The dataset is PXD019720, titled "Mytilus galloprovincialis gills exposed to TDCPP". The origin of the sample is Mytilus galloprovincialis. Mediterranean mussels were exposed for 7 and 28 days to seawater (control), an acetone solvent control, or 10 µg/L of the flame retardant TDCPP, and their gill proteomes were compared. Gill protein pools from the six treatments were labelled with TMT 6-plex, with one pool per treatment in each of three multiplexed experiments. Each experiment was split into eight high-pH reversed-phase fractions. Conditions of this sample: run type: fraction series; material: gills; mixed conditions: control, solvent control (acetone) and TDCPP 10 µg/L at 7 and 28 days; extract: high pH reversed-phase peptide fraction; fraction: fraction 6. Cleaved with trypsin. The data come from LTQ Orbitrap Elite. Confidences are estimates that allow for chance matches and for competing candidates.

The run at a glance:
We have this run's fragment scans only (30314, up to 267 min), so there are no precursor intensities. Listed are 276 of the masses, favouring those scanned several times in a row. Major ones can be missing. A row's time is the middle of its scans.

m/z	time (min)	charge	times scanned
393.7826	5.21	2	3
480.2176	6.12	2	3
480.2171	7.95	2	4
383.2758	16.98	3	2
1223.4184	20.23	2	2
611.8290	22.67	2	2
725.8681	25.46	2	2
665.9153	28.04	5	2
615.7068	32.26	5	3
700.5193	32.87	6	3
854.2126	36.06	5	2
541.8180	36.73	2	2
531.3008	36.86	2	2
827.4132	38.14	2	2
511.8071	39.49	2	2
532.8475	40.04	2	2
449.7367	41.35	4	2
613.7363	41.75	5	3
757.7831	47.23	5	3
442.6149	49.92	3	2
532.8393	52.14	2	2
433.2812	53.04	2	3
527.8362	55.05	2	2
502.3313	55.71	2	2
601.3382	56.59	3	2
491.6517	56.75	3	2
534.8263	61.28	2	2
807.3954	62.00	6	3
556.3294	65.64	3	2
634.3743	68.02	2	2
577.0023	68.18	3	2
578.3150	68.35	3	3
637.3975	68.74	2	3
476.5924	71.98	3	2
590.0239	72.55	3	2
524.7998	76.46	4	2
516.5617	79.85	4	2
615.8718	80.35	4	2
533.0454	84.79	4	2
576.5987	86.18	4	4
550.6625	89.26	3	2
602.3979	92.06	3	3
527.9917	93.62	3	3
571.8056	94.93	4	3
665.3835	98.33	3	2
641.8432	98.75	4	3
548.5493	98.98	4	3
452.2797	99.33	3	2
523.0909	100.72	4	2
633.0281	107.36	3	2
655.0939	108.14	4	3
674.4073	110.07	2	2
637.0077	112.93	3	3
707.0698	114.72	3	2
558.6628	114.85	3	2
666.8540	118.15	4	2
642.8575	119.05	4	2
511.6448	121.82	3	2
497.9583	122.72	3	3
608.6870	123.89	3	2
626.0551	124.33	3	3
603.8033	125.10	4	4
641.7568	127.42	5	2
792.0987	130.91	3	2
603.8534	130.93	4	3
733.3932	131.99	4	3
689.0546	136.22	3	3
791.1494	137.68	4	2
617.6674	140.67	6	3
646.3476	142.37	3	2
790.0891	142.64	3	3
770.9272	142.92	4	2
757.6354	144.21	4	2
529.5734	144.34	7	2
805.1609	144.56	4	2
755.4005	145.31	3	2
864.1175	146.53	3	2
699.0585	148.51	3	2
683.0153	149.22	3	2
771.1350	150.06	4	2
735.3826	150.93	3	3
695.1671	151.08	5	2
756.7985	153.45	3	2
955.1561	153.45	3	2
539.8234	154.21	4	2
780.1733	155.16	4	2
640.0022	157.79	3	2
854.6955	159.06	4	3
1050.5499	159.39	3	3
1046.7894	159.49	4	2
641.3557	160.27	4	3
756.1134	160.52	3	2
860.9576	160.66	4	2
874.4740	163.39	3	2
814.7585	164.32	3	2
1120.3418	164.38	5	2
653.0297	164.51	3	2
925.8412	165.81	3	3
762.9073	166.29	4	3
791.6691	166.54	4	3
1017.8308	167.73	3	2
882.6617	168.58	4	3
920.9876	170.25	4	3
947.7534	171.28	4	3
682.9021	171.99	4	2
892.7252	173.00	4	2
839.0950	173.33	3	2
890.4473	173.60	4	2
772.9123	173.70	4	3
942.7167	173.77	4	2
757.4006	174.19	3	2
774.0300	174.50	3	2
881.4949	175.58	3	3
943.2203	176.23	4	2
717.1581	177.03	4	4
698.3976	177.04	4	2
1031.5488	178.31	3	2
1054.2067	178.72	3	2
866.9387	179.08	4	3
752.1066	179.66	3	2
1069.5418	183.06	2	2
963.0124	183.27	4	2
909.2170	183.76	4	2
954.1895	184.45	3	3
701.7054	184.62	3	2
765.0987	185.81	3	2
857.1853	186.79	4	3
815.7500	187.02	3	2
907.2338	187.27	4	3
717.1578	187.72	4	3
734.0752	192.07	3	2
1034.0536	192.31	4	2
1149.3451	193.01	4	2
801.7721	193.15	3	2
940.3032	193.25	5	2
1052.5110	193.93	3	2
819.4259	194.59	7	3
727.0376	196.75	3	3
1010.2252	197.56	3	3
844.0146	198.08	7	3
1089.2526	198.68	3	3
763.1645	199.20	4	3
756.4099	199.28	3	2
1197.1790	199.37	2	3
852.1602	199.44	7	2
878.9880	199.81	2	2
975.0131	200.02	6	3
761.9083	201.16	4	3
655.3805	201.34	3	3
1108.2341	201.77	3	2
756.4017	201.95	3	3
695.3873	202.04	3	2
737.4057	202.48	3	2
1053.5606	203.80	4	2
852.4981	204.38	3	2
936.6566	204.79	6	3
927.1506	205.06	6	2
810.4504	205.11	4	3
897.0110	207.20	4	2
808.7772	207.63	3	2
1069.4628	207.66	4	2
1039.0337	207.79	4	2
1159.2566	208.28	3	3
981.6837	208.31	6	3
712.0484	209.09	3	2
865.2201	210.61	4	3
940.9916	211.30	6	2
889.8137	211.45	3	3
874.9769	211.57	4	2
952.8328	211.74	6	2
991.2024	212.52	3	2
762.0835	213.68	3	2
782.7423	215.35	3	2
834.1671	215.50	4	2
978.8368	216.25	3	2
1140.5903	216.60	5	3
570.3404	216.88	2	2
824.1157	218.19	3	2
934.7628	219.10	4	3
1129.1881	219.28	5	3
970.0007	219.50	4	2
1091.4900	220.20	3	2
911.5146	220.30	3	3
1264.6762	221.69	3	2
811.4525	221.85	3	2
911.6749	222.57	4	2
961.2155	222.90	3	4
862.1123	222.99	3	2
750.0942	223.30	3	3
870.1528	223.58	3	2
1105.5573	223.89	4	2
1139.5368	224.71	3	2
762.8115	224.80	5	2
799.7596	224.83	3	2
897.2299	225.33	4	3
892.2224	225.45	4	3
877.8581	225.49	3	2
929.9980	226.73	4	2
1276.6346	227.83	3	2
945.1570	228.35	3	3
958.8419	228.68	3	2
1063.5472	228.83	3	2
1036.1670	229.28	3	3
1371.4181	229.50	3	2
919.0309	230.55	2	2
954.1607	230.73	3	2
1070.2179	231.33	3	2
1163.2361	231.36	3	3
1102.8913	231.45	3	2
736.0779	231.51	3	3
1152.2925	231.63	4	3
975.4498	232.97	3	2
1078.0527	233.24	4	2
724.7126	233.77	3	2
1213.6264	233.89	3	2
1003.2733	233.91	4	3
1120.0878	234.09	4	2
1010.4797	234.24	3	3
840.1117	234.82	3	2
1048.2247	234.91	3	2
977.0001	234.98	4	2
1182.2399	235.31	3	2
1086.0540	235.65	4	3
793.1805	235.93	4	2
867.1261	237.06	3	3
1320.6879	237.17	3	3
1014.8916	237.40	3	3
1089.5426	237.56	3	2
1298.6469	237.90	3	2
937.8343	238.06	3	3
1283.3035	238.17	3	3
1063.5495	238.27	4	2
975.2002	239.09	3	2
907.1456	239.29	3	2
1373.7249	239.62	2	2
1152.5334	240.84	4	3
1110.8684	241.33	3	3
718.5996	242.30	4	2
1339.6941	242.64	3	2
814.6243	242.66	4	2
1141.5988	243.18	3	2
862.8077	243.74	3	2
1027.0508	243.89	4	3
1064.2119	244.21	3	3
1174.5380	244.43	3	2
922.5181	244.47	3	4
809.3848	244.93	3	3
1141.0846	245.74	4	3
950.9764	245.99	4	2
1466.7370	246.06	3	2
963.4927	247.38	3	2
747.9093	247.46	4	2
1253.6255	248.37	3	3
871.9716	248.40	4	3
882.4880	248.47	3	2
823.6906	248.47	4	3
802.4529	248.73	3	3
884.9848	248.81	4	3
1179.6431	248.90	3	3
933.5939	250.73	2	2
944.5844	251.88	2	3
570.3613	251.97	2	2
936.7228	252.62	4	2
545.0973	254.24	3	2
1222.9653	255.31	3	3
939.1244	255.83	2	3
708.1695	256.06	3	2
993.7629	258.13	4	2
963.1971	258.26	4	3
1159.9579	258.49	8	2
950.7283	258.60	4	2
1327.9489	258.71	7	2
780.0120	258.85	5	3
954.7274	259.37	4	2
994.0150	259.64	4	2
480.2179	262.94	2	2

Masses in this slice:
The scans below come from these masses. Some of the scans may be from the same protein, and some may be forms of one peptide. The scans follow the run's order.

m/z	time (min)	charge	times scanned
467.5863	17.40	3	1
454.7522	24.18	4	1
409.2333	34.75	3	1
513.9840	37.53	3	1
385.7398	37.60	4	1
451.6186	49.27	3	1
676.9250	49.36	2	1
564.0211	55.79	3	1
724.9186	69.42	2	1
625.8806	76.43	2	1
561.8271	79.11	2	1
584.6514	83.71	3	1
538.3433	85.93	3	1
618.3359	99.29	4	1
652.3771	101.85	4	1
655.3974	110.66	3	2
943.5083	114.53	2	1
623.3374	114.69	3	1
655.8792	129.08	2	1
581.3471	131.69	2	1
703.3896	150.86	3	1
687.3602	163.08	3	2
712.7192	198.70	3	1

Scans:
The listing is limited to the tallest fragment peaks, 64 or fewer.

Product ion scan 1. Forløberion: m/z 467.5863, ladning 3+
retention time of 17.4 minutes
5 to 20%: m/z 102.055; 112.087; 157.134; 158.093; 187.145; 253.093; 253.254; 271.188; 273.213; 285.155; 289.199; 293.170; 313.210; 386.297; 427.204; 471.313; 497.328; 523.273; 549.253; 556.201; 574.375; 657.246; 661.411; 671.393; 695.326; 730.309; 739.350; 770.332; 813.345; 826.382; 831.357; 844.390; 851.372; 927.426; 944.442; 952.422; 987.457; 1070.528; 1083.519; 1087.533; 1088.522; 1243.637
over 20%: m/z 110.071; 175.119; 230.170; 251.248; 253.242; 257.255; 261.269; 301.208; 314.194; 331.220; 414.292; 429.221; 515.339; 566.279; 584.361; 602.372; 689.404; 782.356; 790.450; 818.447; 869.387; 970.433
Labelled peaks: immonium E at 102.055, immonium H at 110.071, immonium R-NH3 at 112.087, y1-NH3 at 158.093, y1 at 175.119, cleaved tag at 230.170, int HD at 253.093, a1 at 273.213, b1 at 301.208, y2-H2O at 313.210, y2-NH3 at 314.194, y2 at 331.220, a2 at 386.297, b2 at 414.292, y3-NH3 at 429.221, b3-H2O at 497.328, b3 at 515.339, y4-NH3 at 566.279, a4 at 574.375, b4-H2O at 584.361, b4 at 602.372, a5 at 661.411, b5-H2O at 671.393, b5 at 689.404, y5-NH3 at 695.326, y6-NH3 at 782.356, a6 at 790.450, b6 at 818.447, y7-NH3 at 869.387, y8-NH3 at 970.433, y8 at 987.457, b8 at 1070.528, y9-NH3 at 1083.519
Interpretation: [TMT6plex]-ALTSSEHDRR
Probability: 99%

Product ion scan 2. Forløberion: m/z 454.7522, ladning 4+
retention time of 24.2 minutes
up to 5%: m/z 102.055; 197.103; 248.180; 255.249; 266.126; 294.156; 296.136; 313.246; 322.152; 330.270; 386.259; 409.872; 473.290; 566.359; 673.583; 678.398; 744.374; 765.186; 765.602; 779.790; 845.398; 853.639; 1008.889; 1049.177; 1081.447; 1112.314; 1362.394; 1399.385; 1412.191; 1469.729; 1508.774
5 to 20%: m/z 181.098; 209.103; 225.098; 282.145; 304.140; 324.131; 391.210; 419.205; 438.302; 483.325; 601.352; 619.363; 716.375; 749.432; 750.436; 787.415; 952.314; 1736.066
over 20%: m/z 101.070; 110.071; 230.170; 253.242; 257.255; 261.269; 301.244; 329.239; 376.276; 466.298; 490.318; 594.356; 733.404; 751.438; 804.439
Labelled peaks: immonium Q at 101.070, immonium E at 102.055, immonium H at 110.071, int SH-CO at 197.103, int HA at 209.103, int SH at 225.098, cleaved tag at 230.170, int HQ at 266.126, int PPS at 282.145, int SHA at 296.136, a1 at 301.244, int PSH-H2O at 304.140, int PSH at 322.152, b1 at 329.239, y1 at 376.276, int PPSH at 419.205, a2 at 438.302, b2 at 466.298, y2-NH3 at 473.290, y2 at 490.318, a3 at 566.359, b3 at 594.356, y3-H2O at 601.352, y3 at 619.363, y4-NH3 at 716.375, y4 at 733.404, y11++ at 744.374, y5-NH3 at 787.415, y5 at 804.439
Interpretation: [TMT6plex]-VHQPPSHANENK[TMT6plex]
Probability: 99%

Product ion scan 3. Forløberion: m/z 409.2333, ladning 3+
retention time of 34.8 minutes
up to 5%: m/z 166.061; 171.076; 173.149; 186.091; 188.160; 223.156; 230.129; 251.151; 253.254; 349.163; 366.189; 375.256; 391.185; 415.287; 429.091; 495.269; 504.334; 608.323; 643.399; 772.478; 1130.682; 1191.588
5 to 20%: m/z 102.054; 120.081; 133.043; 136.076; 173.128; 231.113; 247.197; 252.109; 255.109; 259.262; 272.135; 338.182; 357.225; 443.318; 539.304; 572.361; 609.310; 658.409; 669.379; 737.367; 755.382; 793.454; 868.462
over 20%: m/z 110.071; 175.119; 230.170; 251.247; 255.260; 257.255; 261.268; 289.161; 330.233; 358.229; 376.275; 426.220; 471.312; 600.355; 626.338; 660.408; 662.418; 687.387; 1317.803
Labelled peaks: immonium E at 102.054, immonium H at 110.071, y1 at 175.119, int LH-CO at 223.156, cleaved tag at 230.170, int LH at 251.151, int HN at 252.109, y2-NH3 at 272.135, y2 at 289.161, a1 at 330.233, int SLH at 338.182, b1 at 358.229, y3 at 426.220, a2 at 443.318, b2 at 471.312, y4 at 539.304, a3 at 572.361, b3 at 600.355, y5-H2O at 608.323, y5-NH3 at 609.310, y5 at 626.338, b4-H2O at 669.379, b4 at 687.387, y6-H2O at 737.367, y6 at 755.382, y7 at 868.462
Interpretation: [TMT6plex]-QIESLHNR
Probability: 99%

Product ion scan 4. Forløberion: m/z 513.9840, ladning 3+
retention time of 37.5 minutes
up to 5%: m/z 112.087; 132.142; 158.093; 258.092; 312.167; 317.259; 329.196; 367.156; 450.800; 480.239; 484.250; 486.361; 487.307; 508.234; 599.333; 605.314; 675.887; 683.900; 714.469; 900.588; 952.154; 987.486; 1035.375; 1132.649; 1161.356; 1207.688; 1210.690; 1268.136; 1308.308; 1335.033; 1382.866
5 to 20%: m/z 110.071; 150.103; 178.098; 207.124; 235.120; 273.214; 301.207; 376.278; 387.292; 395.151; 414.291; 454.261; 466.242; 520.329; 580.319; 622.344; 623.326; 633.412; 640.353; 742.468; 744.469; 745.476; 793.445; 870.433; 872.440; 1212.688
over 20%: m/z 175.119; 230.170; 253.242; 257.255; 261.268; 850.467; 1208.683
Labelled peaks: immonium R-NH3 at 112.087, y1-NH3 at 158.093, y1 at 175.119, cleaved tag at 230.170, a1 at 273.214, b1 at 301.207, y5-NH3++ at 312.167, b2 at 414.291, b4++ at 450.800, y5-H2O at 622.344, y5-NH3 at 623.326, y5 at 640.353, b4 at 900.588
Interpretation: [TMT6plex]-ALK[TMT6plex]EPPRDR
Probability: 95%

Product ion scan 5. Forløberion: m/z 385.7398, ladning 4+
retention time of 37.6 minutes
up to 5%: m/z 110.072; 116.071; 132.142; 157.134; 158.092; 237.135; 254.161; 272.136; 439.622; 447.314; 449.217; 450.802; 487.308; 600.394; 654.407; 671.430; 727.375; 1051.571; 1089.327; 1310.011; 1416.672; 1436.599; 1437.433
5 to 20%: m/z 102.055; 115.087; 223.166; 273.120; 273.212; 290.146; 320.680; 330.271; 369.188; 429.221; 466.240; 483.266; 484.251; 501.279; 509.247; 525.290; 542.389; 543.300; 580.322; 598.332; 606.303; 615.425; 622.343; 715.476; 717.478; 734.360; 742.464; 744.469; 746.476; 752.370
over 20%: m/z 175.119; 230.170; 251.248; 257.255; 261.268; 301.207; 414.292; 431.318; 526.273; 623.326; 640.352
The same neutral mass as scan 4, in a different charge state and at about the same time. The peaks in common include scan 4's b1, b2, b4++, y1 and y5.
Labelled peaks: immonium E at 102.055, y1-NH3 at 158.092, y1 at 175.119, cleaved tag at 230.170, y2-H2O at 272.136, y2-NH3 at 273.120, a1 at 273.212, y2 at 290.146, b1 at 301.207, y5++ at 320.680, int PRD at 369.188, b2 at 414.292, y3-NH3 at 429.221, b4++ at 450.802, int PPRD at 466.240, y4-H2O at 525.290, y4-NH3 at 526.273, y4 at 543.300, int LK[TMT6plex]E at 600.394, y5-H2O at 622.343, y5-NH3 at 623.326, y5 at 640.352, y6-NH3 at 752.370
Interpretation: [TMT6plex]-ALK[TMT6plex]EPPRDR
Probability: 99%

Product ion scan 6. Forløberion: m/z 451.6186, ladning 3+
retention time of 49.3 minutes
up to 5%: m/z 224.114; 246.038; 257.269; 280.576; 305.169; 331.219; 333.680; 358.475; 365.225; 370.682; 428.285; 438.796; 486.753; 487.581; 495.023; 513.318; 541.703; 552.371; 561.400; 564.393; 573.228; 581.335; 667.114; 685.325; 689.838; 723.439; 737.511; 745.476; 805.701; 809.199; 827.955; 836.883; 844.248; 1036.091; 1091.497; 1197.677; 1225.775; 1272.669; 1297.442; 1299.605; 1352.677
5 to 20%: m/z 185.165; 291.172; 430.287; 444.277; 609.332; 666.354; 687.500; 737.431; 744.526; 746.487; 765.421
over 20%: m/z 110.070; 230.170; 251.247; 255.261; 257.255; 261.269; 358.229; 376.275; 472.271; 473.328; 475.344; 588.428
Labelled peaks: immonium H at 110.070, cleaved tag at 230.170, b3++ at 305.169, b4++ at 333.680, b1 at 358.229, y1 at 376.275, a2 at 444.277, b2 at 472.271, y2 at 475.344, a3 at 581.335, y3 at 588.428, b3 at 609.332, b4 at 666.354, y4 at 687.500, a5 at 737.431, y5 at 744.526, b5 at 765.421
Interpretation: [TMT6plex]-QNHGVLVK[TMT6plex]
Probability: 99%

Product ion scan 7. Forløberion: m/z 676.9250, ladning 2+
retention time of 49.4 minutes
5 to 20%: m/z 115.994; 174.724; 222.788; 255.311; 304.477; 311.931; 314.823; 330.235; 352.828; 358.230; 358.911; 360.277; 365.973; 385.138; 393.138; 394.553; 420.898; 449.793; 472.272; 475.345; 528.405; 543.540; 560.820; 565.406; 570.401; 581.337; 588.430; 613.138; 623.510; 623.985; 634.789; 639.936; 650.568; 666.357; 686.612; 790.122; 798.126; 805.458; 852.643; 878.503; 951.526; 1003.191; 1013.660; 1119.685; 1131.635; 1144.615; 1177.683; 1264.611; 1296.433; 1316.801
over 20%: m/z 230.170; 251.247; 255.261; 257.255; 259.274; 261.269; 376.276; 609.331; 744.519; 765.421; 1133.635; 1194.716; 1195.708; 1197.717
Same neutral mass as scan 6, in a different charge state and at about the same time. The peaks in common include that scan's b2, b3, b4, b5, y1, y2, y3 and y5.
Labelled peaks: cleaved tag at 230.170, a1 at 330.235, b1 at 358.230, y1 at 376.276, b2 at 472.272, y2 at 475.345, a3 at 581.337, y3 at 588.430, b3 at 609.331, b4 at 666.357, y5 at 744.519, b5 at 765.421, b6 at 878.503
Interpretation: [TMT6plex]-QNHGVLVK[TMT6plex]
Probability: 99%

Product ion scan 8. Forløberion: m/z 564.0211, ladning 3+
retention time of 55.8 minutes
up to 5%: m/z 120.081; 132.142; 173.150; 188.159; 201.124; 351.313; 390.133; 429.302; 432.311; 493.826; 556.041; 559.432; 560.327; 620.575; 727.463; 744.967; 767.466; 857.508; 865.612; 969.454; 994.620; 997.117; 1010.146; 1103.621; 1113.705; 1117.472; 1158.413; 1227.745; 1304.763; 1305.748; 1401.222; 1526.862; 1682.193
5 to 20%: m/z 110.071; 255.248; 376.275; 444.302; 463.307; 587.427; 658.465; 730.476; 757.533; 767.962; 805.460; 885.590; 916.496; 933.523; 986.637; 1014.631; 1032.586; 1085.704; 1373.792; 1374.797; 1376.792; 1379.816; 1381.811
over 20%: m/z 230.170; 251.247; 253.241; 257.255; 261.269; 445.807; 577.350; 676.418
Labelled peaks: cleaved tag at 230.170, y1 at 376.275, y2 at 463.307, a1 at 559.432, y3-NH3 at 560.327, y3 at 577.350, b1 at 587.427, b2 at 658.465, y4 at 676.418, b3 at 757.533, y5 at 805.460, b4 at 885.590, y6-NH3 at 916.496, y6 at 933.523, a5 at 986.637, b5 at 1014.631, y7 at 1032.586, a6 at 1085.704, y8 at 1103.621, b6 at 1113.705, b7 at 1227.745
Interpretation: [TMT6plex]-K[TMT6plex]AVQEVNSK[TMT6plex]
Probability: 99%

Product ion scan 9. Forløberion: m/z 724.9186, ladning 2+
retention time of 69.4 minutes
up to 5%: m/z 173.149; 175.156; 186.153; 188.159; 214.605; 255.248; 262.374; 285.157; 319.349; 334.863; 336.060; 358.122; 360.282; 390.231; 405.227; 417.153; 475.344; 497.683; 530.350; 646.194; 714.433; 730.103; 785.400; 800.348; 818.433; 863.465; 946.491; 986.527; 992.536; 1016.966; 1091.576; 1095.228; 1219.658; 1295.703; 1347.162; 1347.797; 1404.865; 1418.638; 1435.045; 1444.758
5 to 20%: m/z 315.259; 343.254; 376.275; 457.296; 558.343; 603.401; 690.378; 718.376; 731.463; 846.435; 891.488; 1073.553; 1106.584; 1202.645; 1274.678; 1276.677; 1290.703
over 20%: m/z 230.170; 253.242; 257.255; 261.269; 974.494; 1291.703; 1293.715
Labelled peaks: none made
Interpretation: not identified

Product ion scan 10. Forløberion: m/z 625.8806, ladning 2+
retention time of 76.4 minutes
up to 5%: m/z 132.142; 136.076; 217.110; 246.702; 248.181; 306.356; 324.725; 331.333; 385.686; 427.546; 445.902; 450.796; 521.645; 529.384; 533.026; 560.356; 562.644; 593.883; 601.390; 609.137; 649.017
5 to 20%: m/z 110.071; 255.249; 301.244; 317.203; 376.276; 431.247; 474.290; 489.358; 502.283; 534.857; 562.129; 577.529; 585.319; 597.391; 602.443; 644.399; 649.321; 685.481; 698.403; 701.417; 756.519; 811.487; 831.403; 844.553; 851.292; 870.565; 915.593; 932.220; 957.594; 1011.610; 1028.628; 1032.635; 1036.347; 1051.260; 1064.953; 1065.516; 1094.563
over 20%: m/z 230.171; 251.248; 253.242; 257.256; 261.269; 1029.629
Labelled peaks: cleaved tag at 230.171, b1 at 317.203, y1 at 376.276, b2 at 431.247, a3 at 474.290, y2 at 489.358, b3 at 502.283, b4-CH4SO at 585.319, prec-CH4SO++ at 593.883, y3 at 602.443, b4 at 649.321, y4-CH4SO at 685.481, b5-CH4SO at 698.403, y5-CH4SO at 756.519, b6-CH4SO at 811.487, y6-CH4SO at 870.565
Interpretation: [TMT6plex]-SNAM[Oxidation]LIK[TMT6plex]
Probability: 80%

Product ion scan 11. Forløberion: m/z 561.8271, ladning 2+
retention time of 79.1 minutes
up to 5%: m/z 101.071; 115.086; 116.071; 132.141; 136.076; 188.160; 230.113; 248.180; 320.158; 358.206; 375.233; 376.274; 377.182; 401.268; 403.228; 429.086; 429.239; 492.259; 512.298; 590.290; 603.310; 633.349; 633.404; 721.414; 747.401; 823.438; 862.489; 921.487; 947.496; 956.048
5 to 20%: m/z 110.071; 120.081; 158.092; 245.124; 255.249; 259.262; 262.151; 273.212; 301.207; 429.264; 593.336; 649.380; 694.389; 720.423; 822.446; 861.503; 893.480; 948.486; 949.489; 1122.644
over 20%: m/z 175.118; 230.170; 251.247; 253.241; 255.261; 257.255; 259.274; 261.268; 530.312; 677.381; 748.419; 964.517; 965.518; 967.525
Labelled peaks: immonium Q at 101.071, immonium F at 120.081, y1-NH3 at 158.092, y1 at 175.118, cleaved tag at 230.170, y2-NH3 at 245.124, y2 at 262.151, a1 at 273.212, b1 at 301.207, int TFA at 320.158, y3-NH3 at 358.206, y3 at 375.233, int QTF at 377.182, a2 at 401.268, b2 at 429.264, b3-H2O at 512.298, b3 at 530.312, y5 at 593.336, b4 at 677.381, y6 at 694.389, a5 at 720.423, b5 at 748.419, y7 at 822.446, b6 at 861.503, prec at 1122.644
Interpretation: [TMT6plex]-AQTFAISR
Probability: 99%

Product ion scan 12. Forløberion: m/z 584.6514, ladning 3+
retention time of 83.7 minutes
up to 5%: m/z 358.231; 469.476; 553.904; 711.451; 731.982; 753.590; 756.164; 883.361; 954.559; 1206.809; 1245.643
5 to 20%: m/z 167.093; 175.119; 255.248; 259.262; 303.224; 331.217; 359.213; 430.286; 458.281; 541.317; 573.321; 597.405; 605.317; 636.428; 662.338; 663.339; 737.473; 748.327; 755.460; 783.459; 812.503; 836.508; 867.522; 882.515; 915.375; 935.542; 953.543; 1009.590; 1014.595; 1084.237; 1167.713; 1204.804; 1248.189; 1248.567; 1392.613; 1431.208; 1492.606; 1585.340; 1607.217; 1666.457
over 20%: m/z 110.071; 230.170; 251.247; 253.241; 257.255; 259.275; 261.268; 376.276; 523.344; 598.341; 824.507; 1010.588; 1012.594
Labelled peaks: immonium H at 110.071, cleaved tag at 230.170, a1 at 331.217, b1 at 359.213, y1 at 376.276, a2 at 430.286, b2 at 458.281, y2 at 523.344, b3-CH4SO at 541.317, b4-CH4SO at 598.341, b3 at 605.317, y3 at 636.428, b4 at 662.338, y4 at 737.473, y5 at 824.507, y6-H2O at 935.542, y6 at 953.543
Interpretation: [TMT6plex]-EVM[Oxidation]GHESTLFK[TMT6plex]
Probability: 99%

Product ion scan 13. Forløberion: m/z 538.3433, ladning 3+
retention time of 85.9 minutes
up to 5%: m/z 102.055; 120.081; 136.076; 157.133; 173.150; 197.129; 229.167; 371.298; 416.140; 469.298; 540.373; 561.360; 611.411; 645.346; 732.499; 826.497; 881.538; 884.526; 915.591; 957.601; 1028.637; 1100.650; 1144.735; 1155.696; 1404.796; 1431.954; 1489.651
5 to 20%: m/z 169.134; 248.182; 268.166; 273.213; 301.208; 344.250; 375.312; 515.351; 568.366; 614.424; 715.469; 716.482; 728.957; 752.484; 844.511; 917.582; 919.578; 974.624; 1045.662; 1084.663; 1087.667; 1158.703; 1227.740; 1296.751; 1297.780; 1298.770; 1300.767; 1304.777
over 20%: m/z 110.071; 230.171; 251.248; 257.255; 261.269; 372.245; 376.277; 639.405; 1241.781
Labelled peaks: immonium E at 102.055, cleaved tag at 230.171, int APV at 268.166, a1 at 273.213, b1 at 301.208, a2 at 344.250, b2 at 372.245, y1 at 376.277, b3 at 469.298, y2-NH3 at 515.351, a4 at 540.373, b4 at 568.366, a5 at 611.411, y3-NH3 at 614.424, b5 at 639.405, y4-NH3 at 715.469, y4 at 732.499, b6 at 752.484, y5-NH3 at 844.511, b7 at 881.538, y6-NH3 at 957.601, y6 at 974.624, y7-NH3 at 1028.637, y7 at 1045.662, y8 at 1144.735, y9 at 1241.781
Interpretation: [TMT6plex]-AAPVAIETVRK[TMT6plex]
Probability: 99%

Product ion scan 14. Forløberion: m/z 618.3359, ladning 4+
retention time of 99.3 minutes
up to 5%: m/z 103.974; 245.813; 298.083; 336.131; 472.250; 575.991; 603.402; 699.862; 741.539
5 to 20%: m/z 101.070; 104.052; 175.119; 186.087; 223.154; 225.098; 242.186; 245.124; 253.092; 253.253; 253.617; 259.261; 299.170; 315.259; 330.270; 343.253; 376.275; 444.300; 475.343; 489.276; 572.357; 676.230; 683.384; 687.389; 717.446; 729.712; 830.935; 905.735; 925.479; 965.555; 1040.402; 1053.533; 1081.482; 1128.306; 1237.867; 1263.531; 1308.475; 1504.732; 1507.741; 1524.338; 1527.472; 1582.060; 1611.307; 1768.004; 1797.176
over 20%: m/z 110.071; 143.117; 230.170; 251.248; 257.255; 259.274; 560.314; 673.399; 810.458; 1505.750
Labelled peaks: immonium Q at 101.070, immonium M at 104.052, immonium H at 110.071, y1 at 175.119, int AN at 186.087, int DH-CO at 225.098, cleaved tag at 230.170, y2-NH3 at 245.124, int DH at 253.092, int IAN at 299.170, a1 at 315.259, b1 at 343.253, b2 at 444.300, y4-NH3 at 472.250, y4 at 489.276, y5 at 560.314, b3 at 572.357, y6 at 673.399, b4 at 687.389, y7 at 810.458, b10++ at 830.935, y8 at 925.479, y9 at 1053.533
Interpretation: [TMT6plex]-LTQDK[TMT6plex]QNMQDHIANISR
Probability: 99%

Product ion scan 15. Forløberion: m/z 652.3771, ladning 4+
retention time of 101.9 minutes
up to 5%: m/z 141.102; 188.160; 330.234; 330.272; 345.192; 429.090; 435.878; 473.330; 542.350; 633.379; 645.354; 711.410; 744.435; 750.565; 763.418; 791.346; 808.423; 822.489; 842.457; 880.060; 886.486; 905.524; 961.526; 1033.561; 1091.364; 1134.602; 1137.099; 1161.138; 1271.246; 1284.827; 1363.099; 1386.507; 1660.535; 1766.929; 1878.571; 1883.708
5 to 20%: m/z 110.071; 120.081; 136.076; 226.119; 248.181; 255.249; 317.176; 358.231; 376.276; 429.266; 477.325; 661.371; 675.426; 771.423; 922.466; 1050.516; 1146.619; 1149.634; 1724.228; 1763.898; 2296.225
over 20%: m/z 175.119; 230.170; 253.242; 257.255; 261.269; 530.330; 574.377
Labelled peaks: immonium Y at 136.076, y1 at 175.119, cleaved tag at 230.170, a1 at 330.234, b1 at 358.231, b2 at 429.266, y4 at 530.330, b3 at 542.350, y5 at 645.354, b5 at 771.423, y6 at 808.423, b6 at 842.457, y7 at 922.466, y8 at 1050.516
Interpretation: [TMT6plex]-QALNDAK[TMT6plex]K[TMT6plex]QNYDLLER
Probability: 99%

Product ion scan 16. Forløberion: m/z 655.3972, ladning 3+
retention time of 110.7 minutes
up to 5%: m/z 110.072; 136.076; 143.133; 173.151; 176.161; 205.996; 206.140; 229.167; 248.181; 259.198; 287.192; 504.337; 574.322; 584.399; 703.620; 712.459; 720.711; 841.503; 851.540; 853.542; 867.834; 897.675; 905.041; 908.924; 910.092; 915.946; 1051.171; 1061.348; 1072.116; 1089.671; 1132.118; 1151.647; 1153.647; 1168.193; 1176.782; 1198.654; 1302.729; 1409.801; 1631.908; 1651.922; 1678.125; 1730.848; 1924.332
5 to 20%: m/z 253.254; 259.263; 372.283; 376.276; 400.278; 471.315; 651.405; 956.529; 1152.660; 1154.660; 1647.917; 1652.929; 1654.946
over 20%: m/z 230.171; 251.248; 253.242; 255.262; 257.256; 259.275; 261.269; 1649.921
Labelled peaks: cleaved tag at 230.171, a1 at 259.198, b1 at 287.192, a2 at 372.283, y1 at 376.276, b2 at 400.278, b3 at 471.315, y2 at 504.337, b4 at 584.399, y3 at 651.405, b5 at 712.459, b6 at 841.503, b7 at 956.529
Interpretation: [TMT6plex]-GIALQEDK[TMT6plex]FQK[TMT6plex]
Probability: 90%

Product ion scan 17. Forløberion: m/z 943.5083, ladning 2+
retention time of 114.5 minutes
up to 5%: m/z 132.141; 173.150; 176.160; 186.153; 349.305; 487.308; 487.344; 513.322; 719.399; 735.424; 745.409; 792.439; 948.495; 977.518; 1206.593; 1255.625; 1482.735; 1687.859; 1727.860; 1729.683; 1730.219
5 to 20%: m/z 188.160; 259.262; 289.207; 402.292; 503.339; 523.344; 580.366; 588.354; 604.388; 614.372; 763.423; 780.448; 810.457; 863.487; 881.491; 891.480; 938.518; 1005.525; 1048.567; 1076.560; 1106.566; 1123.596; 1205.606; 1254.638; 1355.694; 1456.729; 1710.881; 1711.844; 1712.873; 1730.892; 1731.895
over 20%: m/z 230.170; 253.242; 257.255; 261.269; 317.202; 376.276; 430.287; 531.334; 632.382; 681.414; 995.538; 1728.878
Labelled peaks: cleaved tag at 230.170, a1 at 289.207, b1 at 317.202, y1 at 376.276, a2 at 402.292, b2 at 430.287, a3 at 503.339, b3-H2O at 513.322, y2 at 523.344, b3 at 531.334, y3 at 580.366, a4 at 604.388, b4-H2O at 614.372, b4 at 632.382, y4 at 681.414, a5 at 735.424, b5-H2O at 745.409, b5 at 763.423, y5-H2O at 792.439, y5 at 810.457, y6-H2O at 863.487, y6 at 881.491, b6 at 891.480, y7 at 938.518, b7 at 948.495, y8-H2O at 977.518, y8 at 995.538, b8 at 1005.525, a9 at 1048.567, b9 at 1076.560, y9-NH3 at 1106.566, y9 at 1123.596, b10 at 1205.606, y10 at 1254.638, y11 at 1355.694, y12 at 1456.729
Interpretation: [TMT6plex]-SITTMQGGAETGFK[TMT6plex]
Probability: 99%

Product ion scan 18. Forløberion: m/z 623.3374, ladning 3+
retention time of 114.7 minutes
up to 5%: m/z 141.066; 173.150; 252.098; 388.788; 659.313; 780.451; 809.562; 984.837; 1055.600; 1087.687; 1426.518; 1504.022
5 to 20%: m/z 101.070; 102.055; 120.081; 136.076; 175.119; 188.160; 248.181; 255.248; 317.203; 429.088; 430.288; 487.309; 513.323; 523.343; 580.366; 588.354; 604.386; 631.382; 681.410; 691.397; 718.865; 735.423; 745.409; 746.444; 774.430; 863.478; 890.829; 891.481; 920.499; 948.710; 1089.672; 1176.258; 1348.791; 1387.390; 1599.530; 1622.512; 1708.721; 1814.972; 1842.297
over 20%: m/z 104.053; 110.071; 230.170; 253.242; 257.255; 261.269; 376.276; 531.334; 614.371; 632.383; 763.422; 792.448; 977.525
Compared with scan 17, this peptide measures about 18.01 Da lighter. The peaks in common include that scan's b3, b4, b5, b6, y1, y2, y3 and y4. Shifted by that mass: that scan's y5 to 792.448, y6 to 863.478, y7 to 920.499, y8 to 977.525.
Labelled peaks: immonium Q at 101.070, immonium M at 104.053, immonium F at 120.081, cleaved tag at 230.170, b1 at 317.203, y1 at 376.276, b2 at 430.288, b3-H2O at 513.323, y2 at 523.343, b3 at 531.334, y3 at 580.366, a4 at 604.386, b4-H2O at 614.371, b4 at 632.383, y4 at 681.410, a5 at 735.423, b5-H2O at 745.409, b5 at 763.422, y5-H2O at 774.430, y5 at 792.448, y6 at 863.478, b6 at 891.481, y7 at 920.499, y8 at 977.525
Interpretation: [TMT6plex]-SITTMQGGAE[Dehydrated]TGFK[TMT6plex]
Probability: 75%
Could also be: [TMT6plex]-SITTMQGGAET[Dehydrated]GFK[TMT6plex] - 15%
Localization is not certain.

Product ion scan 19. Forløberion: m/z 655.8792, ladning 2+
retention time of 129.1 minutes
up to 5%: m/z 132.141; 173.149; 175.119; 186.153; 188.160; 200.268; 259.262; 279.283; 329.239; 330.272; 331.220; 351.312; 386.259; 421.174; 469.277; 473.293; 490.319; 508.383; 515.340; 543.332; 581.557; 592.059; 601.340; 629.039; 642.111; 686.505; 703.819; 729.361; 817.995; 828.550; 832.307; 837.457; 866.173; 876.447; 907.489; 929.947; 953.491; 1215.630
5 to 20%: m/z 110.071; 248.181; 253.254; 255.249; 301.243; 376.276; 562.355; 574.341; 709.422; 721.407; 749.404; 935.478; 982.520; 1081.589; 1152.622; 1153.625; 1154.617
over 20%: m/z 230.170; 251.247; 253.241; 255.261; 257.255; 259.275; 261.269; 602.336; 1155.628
Labelled peaks: cleaved tag at 230.170, a1 at 301.243, b1 at 329.239, y1 at 376.276, b2 at 386.259, b3 at 473.293, y2 at 562.355, a4 at 574.341, b4 at 602.336, y3 at 709.422, a5 at 721.407, b5 at 749.404, y5-H2O at 907.489, b6 at 935.478, y6 at 982.520
Interpretation: [TMT6plex]-VGSEFWK[TMT6plex]
Probability: 99%

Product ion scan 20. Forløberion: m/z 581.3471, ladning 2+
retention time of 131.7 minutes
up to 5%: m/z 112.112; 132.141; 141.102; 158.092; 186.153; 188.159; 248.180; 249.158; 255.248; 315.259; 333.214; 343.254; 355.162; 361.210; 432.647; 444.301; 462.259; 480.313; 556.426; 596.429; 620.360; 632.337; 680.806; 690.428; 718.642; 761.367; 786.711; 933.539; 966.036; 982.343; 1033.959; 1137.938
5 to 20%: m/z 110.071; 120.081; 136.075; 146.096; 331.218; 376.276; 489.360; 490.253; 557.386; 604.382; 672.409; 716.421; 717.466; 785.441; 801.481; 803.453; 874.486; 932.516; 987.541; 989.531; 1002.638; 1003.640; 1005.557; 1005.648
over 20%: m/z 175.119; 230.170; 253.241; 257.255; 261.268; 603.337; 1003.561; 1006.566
Labelled peaks: y1-NH3 at 158.092, y1 at 175.119, cleaved tag at 230.170, a1 at 333.214, b1 at 361.210, a2 at 462.259, b2 at 490.253, b3 at 603.337, b4 at 716.421, b5-H2O at 785.441, y7 at 801.481, b5 at 803.453, b6 at 874.486
Interpretation: [TMT6plex]-MEIISAIR
Probability: 99%

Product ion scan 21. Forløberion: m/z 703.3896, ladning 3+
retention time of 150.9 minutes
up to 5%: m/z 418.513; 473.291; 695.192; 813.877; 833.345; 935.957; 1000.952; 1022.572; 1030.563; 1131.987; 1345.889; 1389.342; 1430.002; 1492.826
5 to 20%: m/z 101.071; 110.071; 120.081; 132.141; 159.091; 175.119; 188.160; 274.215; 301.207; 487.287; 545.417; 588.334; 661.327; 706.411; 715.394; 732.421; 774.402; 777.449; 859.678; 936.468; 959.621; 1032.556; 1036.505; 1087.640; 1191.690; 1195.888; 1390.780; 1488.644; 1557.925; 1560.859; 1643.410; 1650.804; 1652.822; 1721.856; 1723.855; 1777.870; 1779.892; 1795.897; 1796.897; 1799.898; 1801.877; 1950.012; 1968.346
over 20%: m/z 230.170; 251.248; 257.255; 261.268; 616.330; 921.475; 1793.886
Labelled peaks: immonium Q at 101.071, immonium F at 120.081, immonium W at 159.091, y1 at 175.119, cleaved tag at 230.170, b1 at 301.207, b2 at 487.287, a3 at 588.334, b3 at 616.330, y5 at 661.327, b4 at 715.394, y6 at 774.402, y7 at 921.475, y8 at 1036.505, y10 at 1492.826
Interpretation: [TMT6plex]-AWEVK[TMT6plex]DFLTQQER
Probability: 99%

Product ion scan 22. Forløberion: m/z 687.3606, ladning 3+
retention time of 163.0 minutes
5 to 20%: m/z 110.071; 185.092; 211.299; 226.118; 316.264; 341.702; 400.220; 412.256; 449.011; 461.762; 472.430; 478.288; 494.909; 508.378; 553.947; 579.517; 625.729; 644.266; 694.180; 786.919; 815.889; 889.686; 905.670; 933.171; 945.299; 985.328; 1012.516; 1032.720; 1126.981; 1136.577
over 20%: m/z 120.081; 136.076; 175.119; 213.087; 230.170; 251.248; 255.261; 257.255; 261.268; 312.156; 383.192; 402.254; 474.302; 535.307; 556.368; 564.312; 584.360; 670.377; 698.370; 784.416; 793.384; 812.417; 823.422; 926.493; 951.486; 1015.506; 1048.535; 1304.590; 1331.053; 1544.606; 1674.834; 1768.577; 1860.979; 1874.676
Labelled peaks: immonium F at 120.081, immonium Y at 136.076, y1 at 175.119, cleaved tag at 230.170, y4 at 474.302, b2 at 478.288, b3 at 535.307, a4 at 670.377, b4 at 698.370, a5 at 784.416, b5 at 812.417, y7 at 823.422, y8 at 951.486, b7 at 1012.516, y9 at 1048.535
Interpretation: [TMT6plex]-TFGYNLSPQFSDSVIR
Probability: 99%

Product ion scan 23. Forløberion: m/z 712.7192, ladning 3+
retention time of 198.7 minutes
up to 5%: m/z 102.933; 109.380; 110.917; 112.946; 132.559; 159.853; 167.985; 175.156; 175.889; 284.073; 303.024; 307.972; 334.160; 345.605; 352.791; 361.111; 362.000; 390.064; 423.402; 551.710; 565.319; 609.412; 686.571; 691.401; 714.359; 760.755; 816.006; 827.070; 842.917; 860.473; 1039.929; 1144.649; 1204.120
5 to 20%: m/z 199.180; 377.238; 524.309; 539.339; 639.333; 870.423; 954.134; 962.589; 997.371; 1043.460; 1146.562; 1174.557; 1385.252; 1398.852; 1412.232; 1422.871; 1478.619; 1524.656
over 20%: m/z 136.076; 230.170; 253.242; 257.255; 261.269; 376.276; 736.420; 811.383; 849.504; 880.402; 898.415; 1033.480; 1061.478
Labelled peaks: immonium Y at 136.076, cleaved tag at 230.170, y1 at 376.276, b1 at 377.238, b2 at 524.309, y2 at 539.339, b3 at 639.333, y4 at 736.420, b5 at 811.383, y5 at 849.504, a6 at 870.423, b6-H2O at 880.402, b6 at 898.415, y6 at 962.589, a7 at 1033.480, b7-H2O at 1043.460, b7 at 1061.478, a8 at 1146.562, b8 at 1174.557
Interpretation: [TMT6plex]-FFDGDSYIILNT[Dehydrated]YK[TMT6plex]
Probability: 90%

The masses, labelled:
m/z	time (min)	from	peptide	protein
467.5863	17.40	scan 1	[TMT6plex]-ALTSSEHDRR	Rootletin (A0A8B6DRF6)
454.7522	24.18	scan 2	[TMT6plex]-VHQPPSHANENK[TMT6plex]	MYCBP-associated protein (A0A8B6BIY8)
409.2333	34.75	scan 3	[TMT6plex]-QIESLHNR	Beta-ureidopropionase (A0A8B6BRQ2)
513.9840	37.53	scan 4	[TMT6plex]-ALK[TMT6plex]EPPRDR	Large ribosomal subunit protein uL11 (A0A8B6CEW5)
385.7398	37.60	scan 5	[TMT6plex]-ALK[TMT6plex]EPPRDR	Large ribosomal subunit protein uL11 (A0A8B6CEW5)
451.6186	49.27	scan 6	[TMT6plex]-QNHGVLVK[TMT6plex]	Rootletin (A0A8B6DRF6)
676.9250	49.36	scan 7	[TMT6plex]-QNHGVLVK[TMT6plex]	Rootletin (A0A8B6DRF6)
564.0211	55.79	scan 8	[TMT6plex]-K[TMT6plex]AVQEVNSK[TMT6plex]	Laminin, gamma 1 (A0A8B6GPC6)
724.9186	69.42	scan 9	unknown	-
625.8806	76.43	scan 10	[TMT6plex]-SNAM[Oxidation]LIK[TMT6plex] (uncertain)	Laminin, gamma 1 (A0A8B6GPC6), if the peptide is right
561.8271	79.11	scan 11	[TMT6plex]-AQTFAISR	a variant or close relative of Protein kinase domain-containing protein (A0A8B6EB92)
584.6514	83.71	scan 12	[TMT6plex]-EVM[Oxidation]GHESTLFK[TMT6plex]	Actin-modulator (A0A8B6HGI4)
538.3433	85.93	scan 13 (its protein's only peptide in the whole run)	[TMT6plex]-AAPVAIETVRK[TMT6plex]	TATA box-binding protein-associated factor RNA polymerase I subunit A (A0A8B6FTV0) (rests on one peptide)
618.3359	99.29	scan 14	[TMT6plex]-LTQDK[TMT6plex]QNMQDHIANISR	Rootletin (A0A8B6DRF6)
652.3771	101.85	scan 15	[TMT6plex]-QALNDAK[TMT6plex]K[TMT6plex]QNYDLLER	Rootletin (A0A8B6DRF6)
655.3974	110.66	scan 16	[TMT6plex]-GIALQEDK[TMT6plex]FQK[TMT6plex]	MYCBP-associated protein (A0A8B6BIY8)
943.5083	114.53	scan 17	[TMT6plex]-SITTMQGGAETGFK[TMT6plex]	Actin-modulator (A0A8B6HGI4)
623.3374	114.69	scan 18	[TMT6plex]-SITTMQGGAE[Dehydrated]TGFK[TMT6plex] (site uncertain)	Actin-modulator (A0A8B6HGI4)
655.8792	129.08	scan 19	[TMT6plex]-VGSEFWK[TMT6plex]	MYCBP-associated protein (A0A8B6BIY8)
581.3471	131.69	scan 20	[TMT6plex]-MEIISAIR	Enabled (A0A8B6FUH7)
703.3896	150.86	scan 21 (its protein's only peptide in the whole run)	[TMT6plex]-AWEVK[TMT6plex]DFLTQQER	LDLR chaperone MESD (A0A8B6DAX4) (rests on one peptide)
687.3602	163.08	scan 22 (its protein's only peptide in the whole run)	[TMT6plex]-TFGYNLSPQFSDSVIR	Peflin (A0A8B6D0Y6) (rests on one peptide)
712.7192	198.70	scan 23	[TMT6plex]-FFDGDSYIILNT[Dehydrated]YK[TMT6plex]	Actin-modulator (A0A8B6HGI4)

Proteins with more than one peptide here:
- Scans 1, 6, 7, 14 and 15: 4 peptides of Rootletin (MGAL_10B000947, A0A8B6DRF6). These scans cover residues 84-93, 104-119, 143-150 and 165-181 of its 210 residues.
- Scans 2, 16 and 19: 3 peptides of MYCBP-associated protein (MGAL_10B006969, A0A8B6BIY8). These scans cover residues 200-211, 274-280 and 546-556 of its 888 residues.
- Scans 12, 17, 18 and 23: 3 peptides of Actin-modulator (MGAL_10B082711, A0A8B6HGI4). These scans cover residues 69-82, 130-140 and 145-158 of its 367 residues.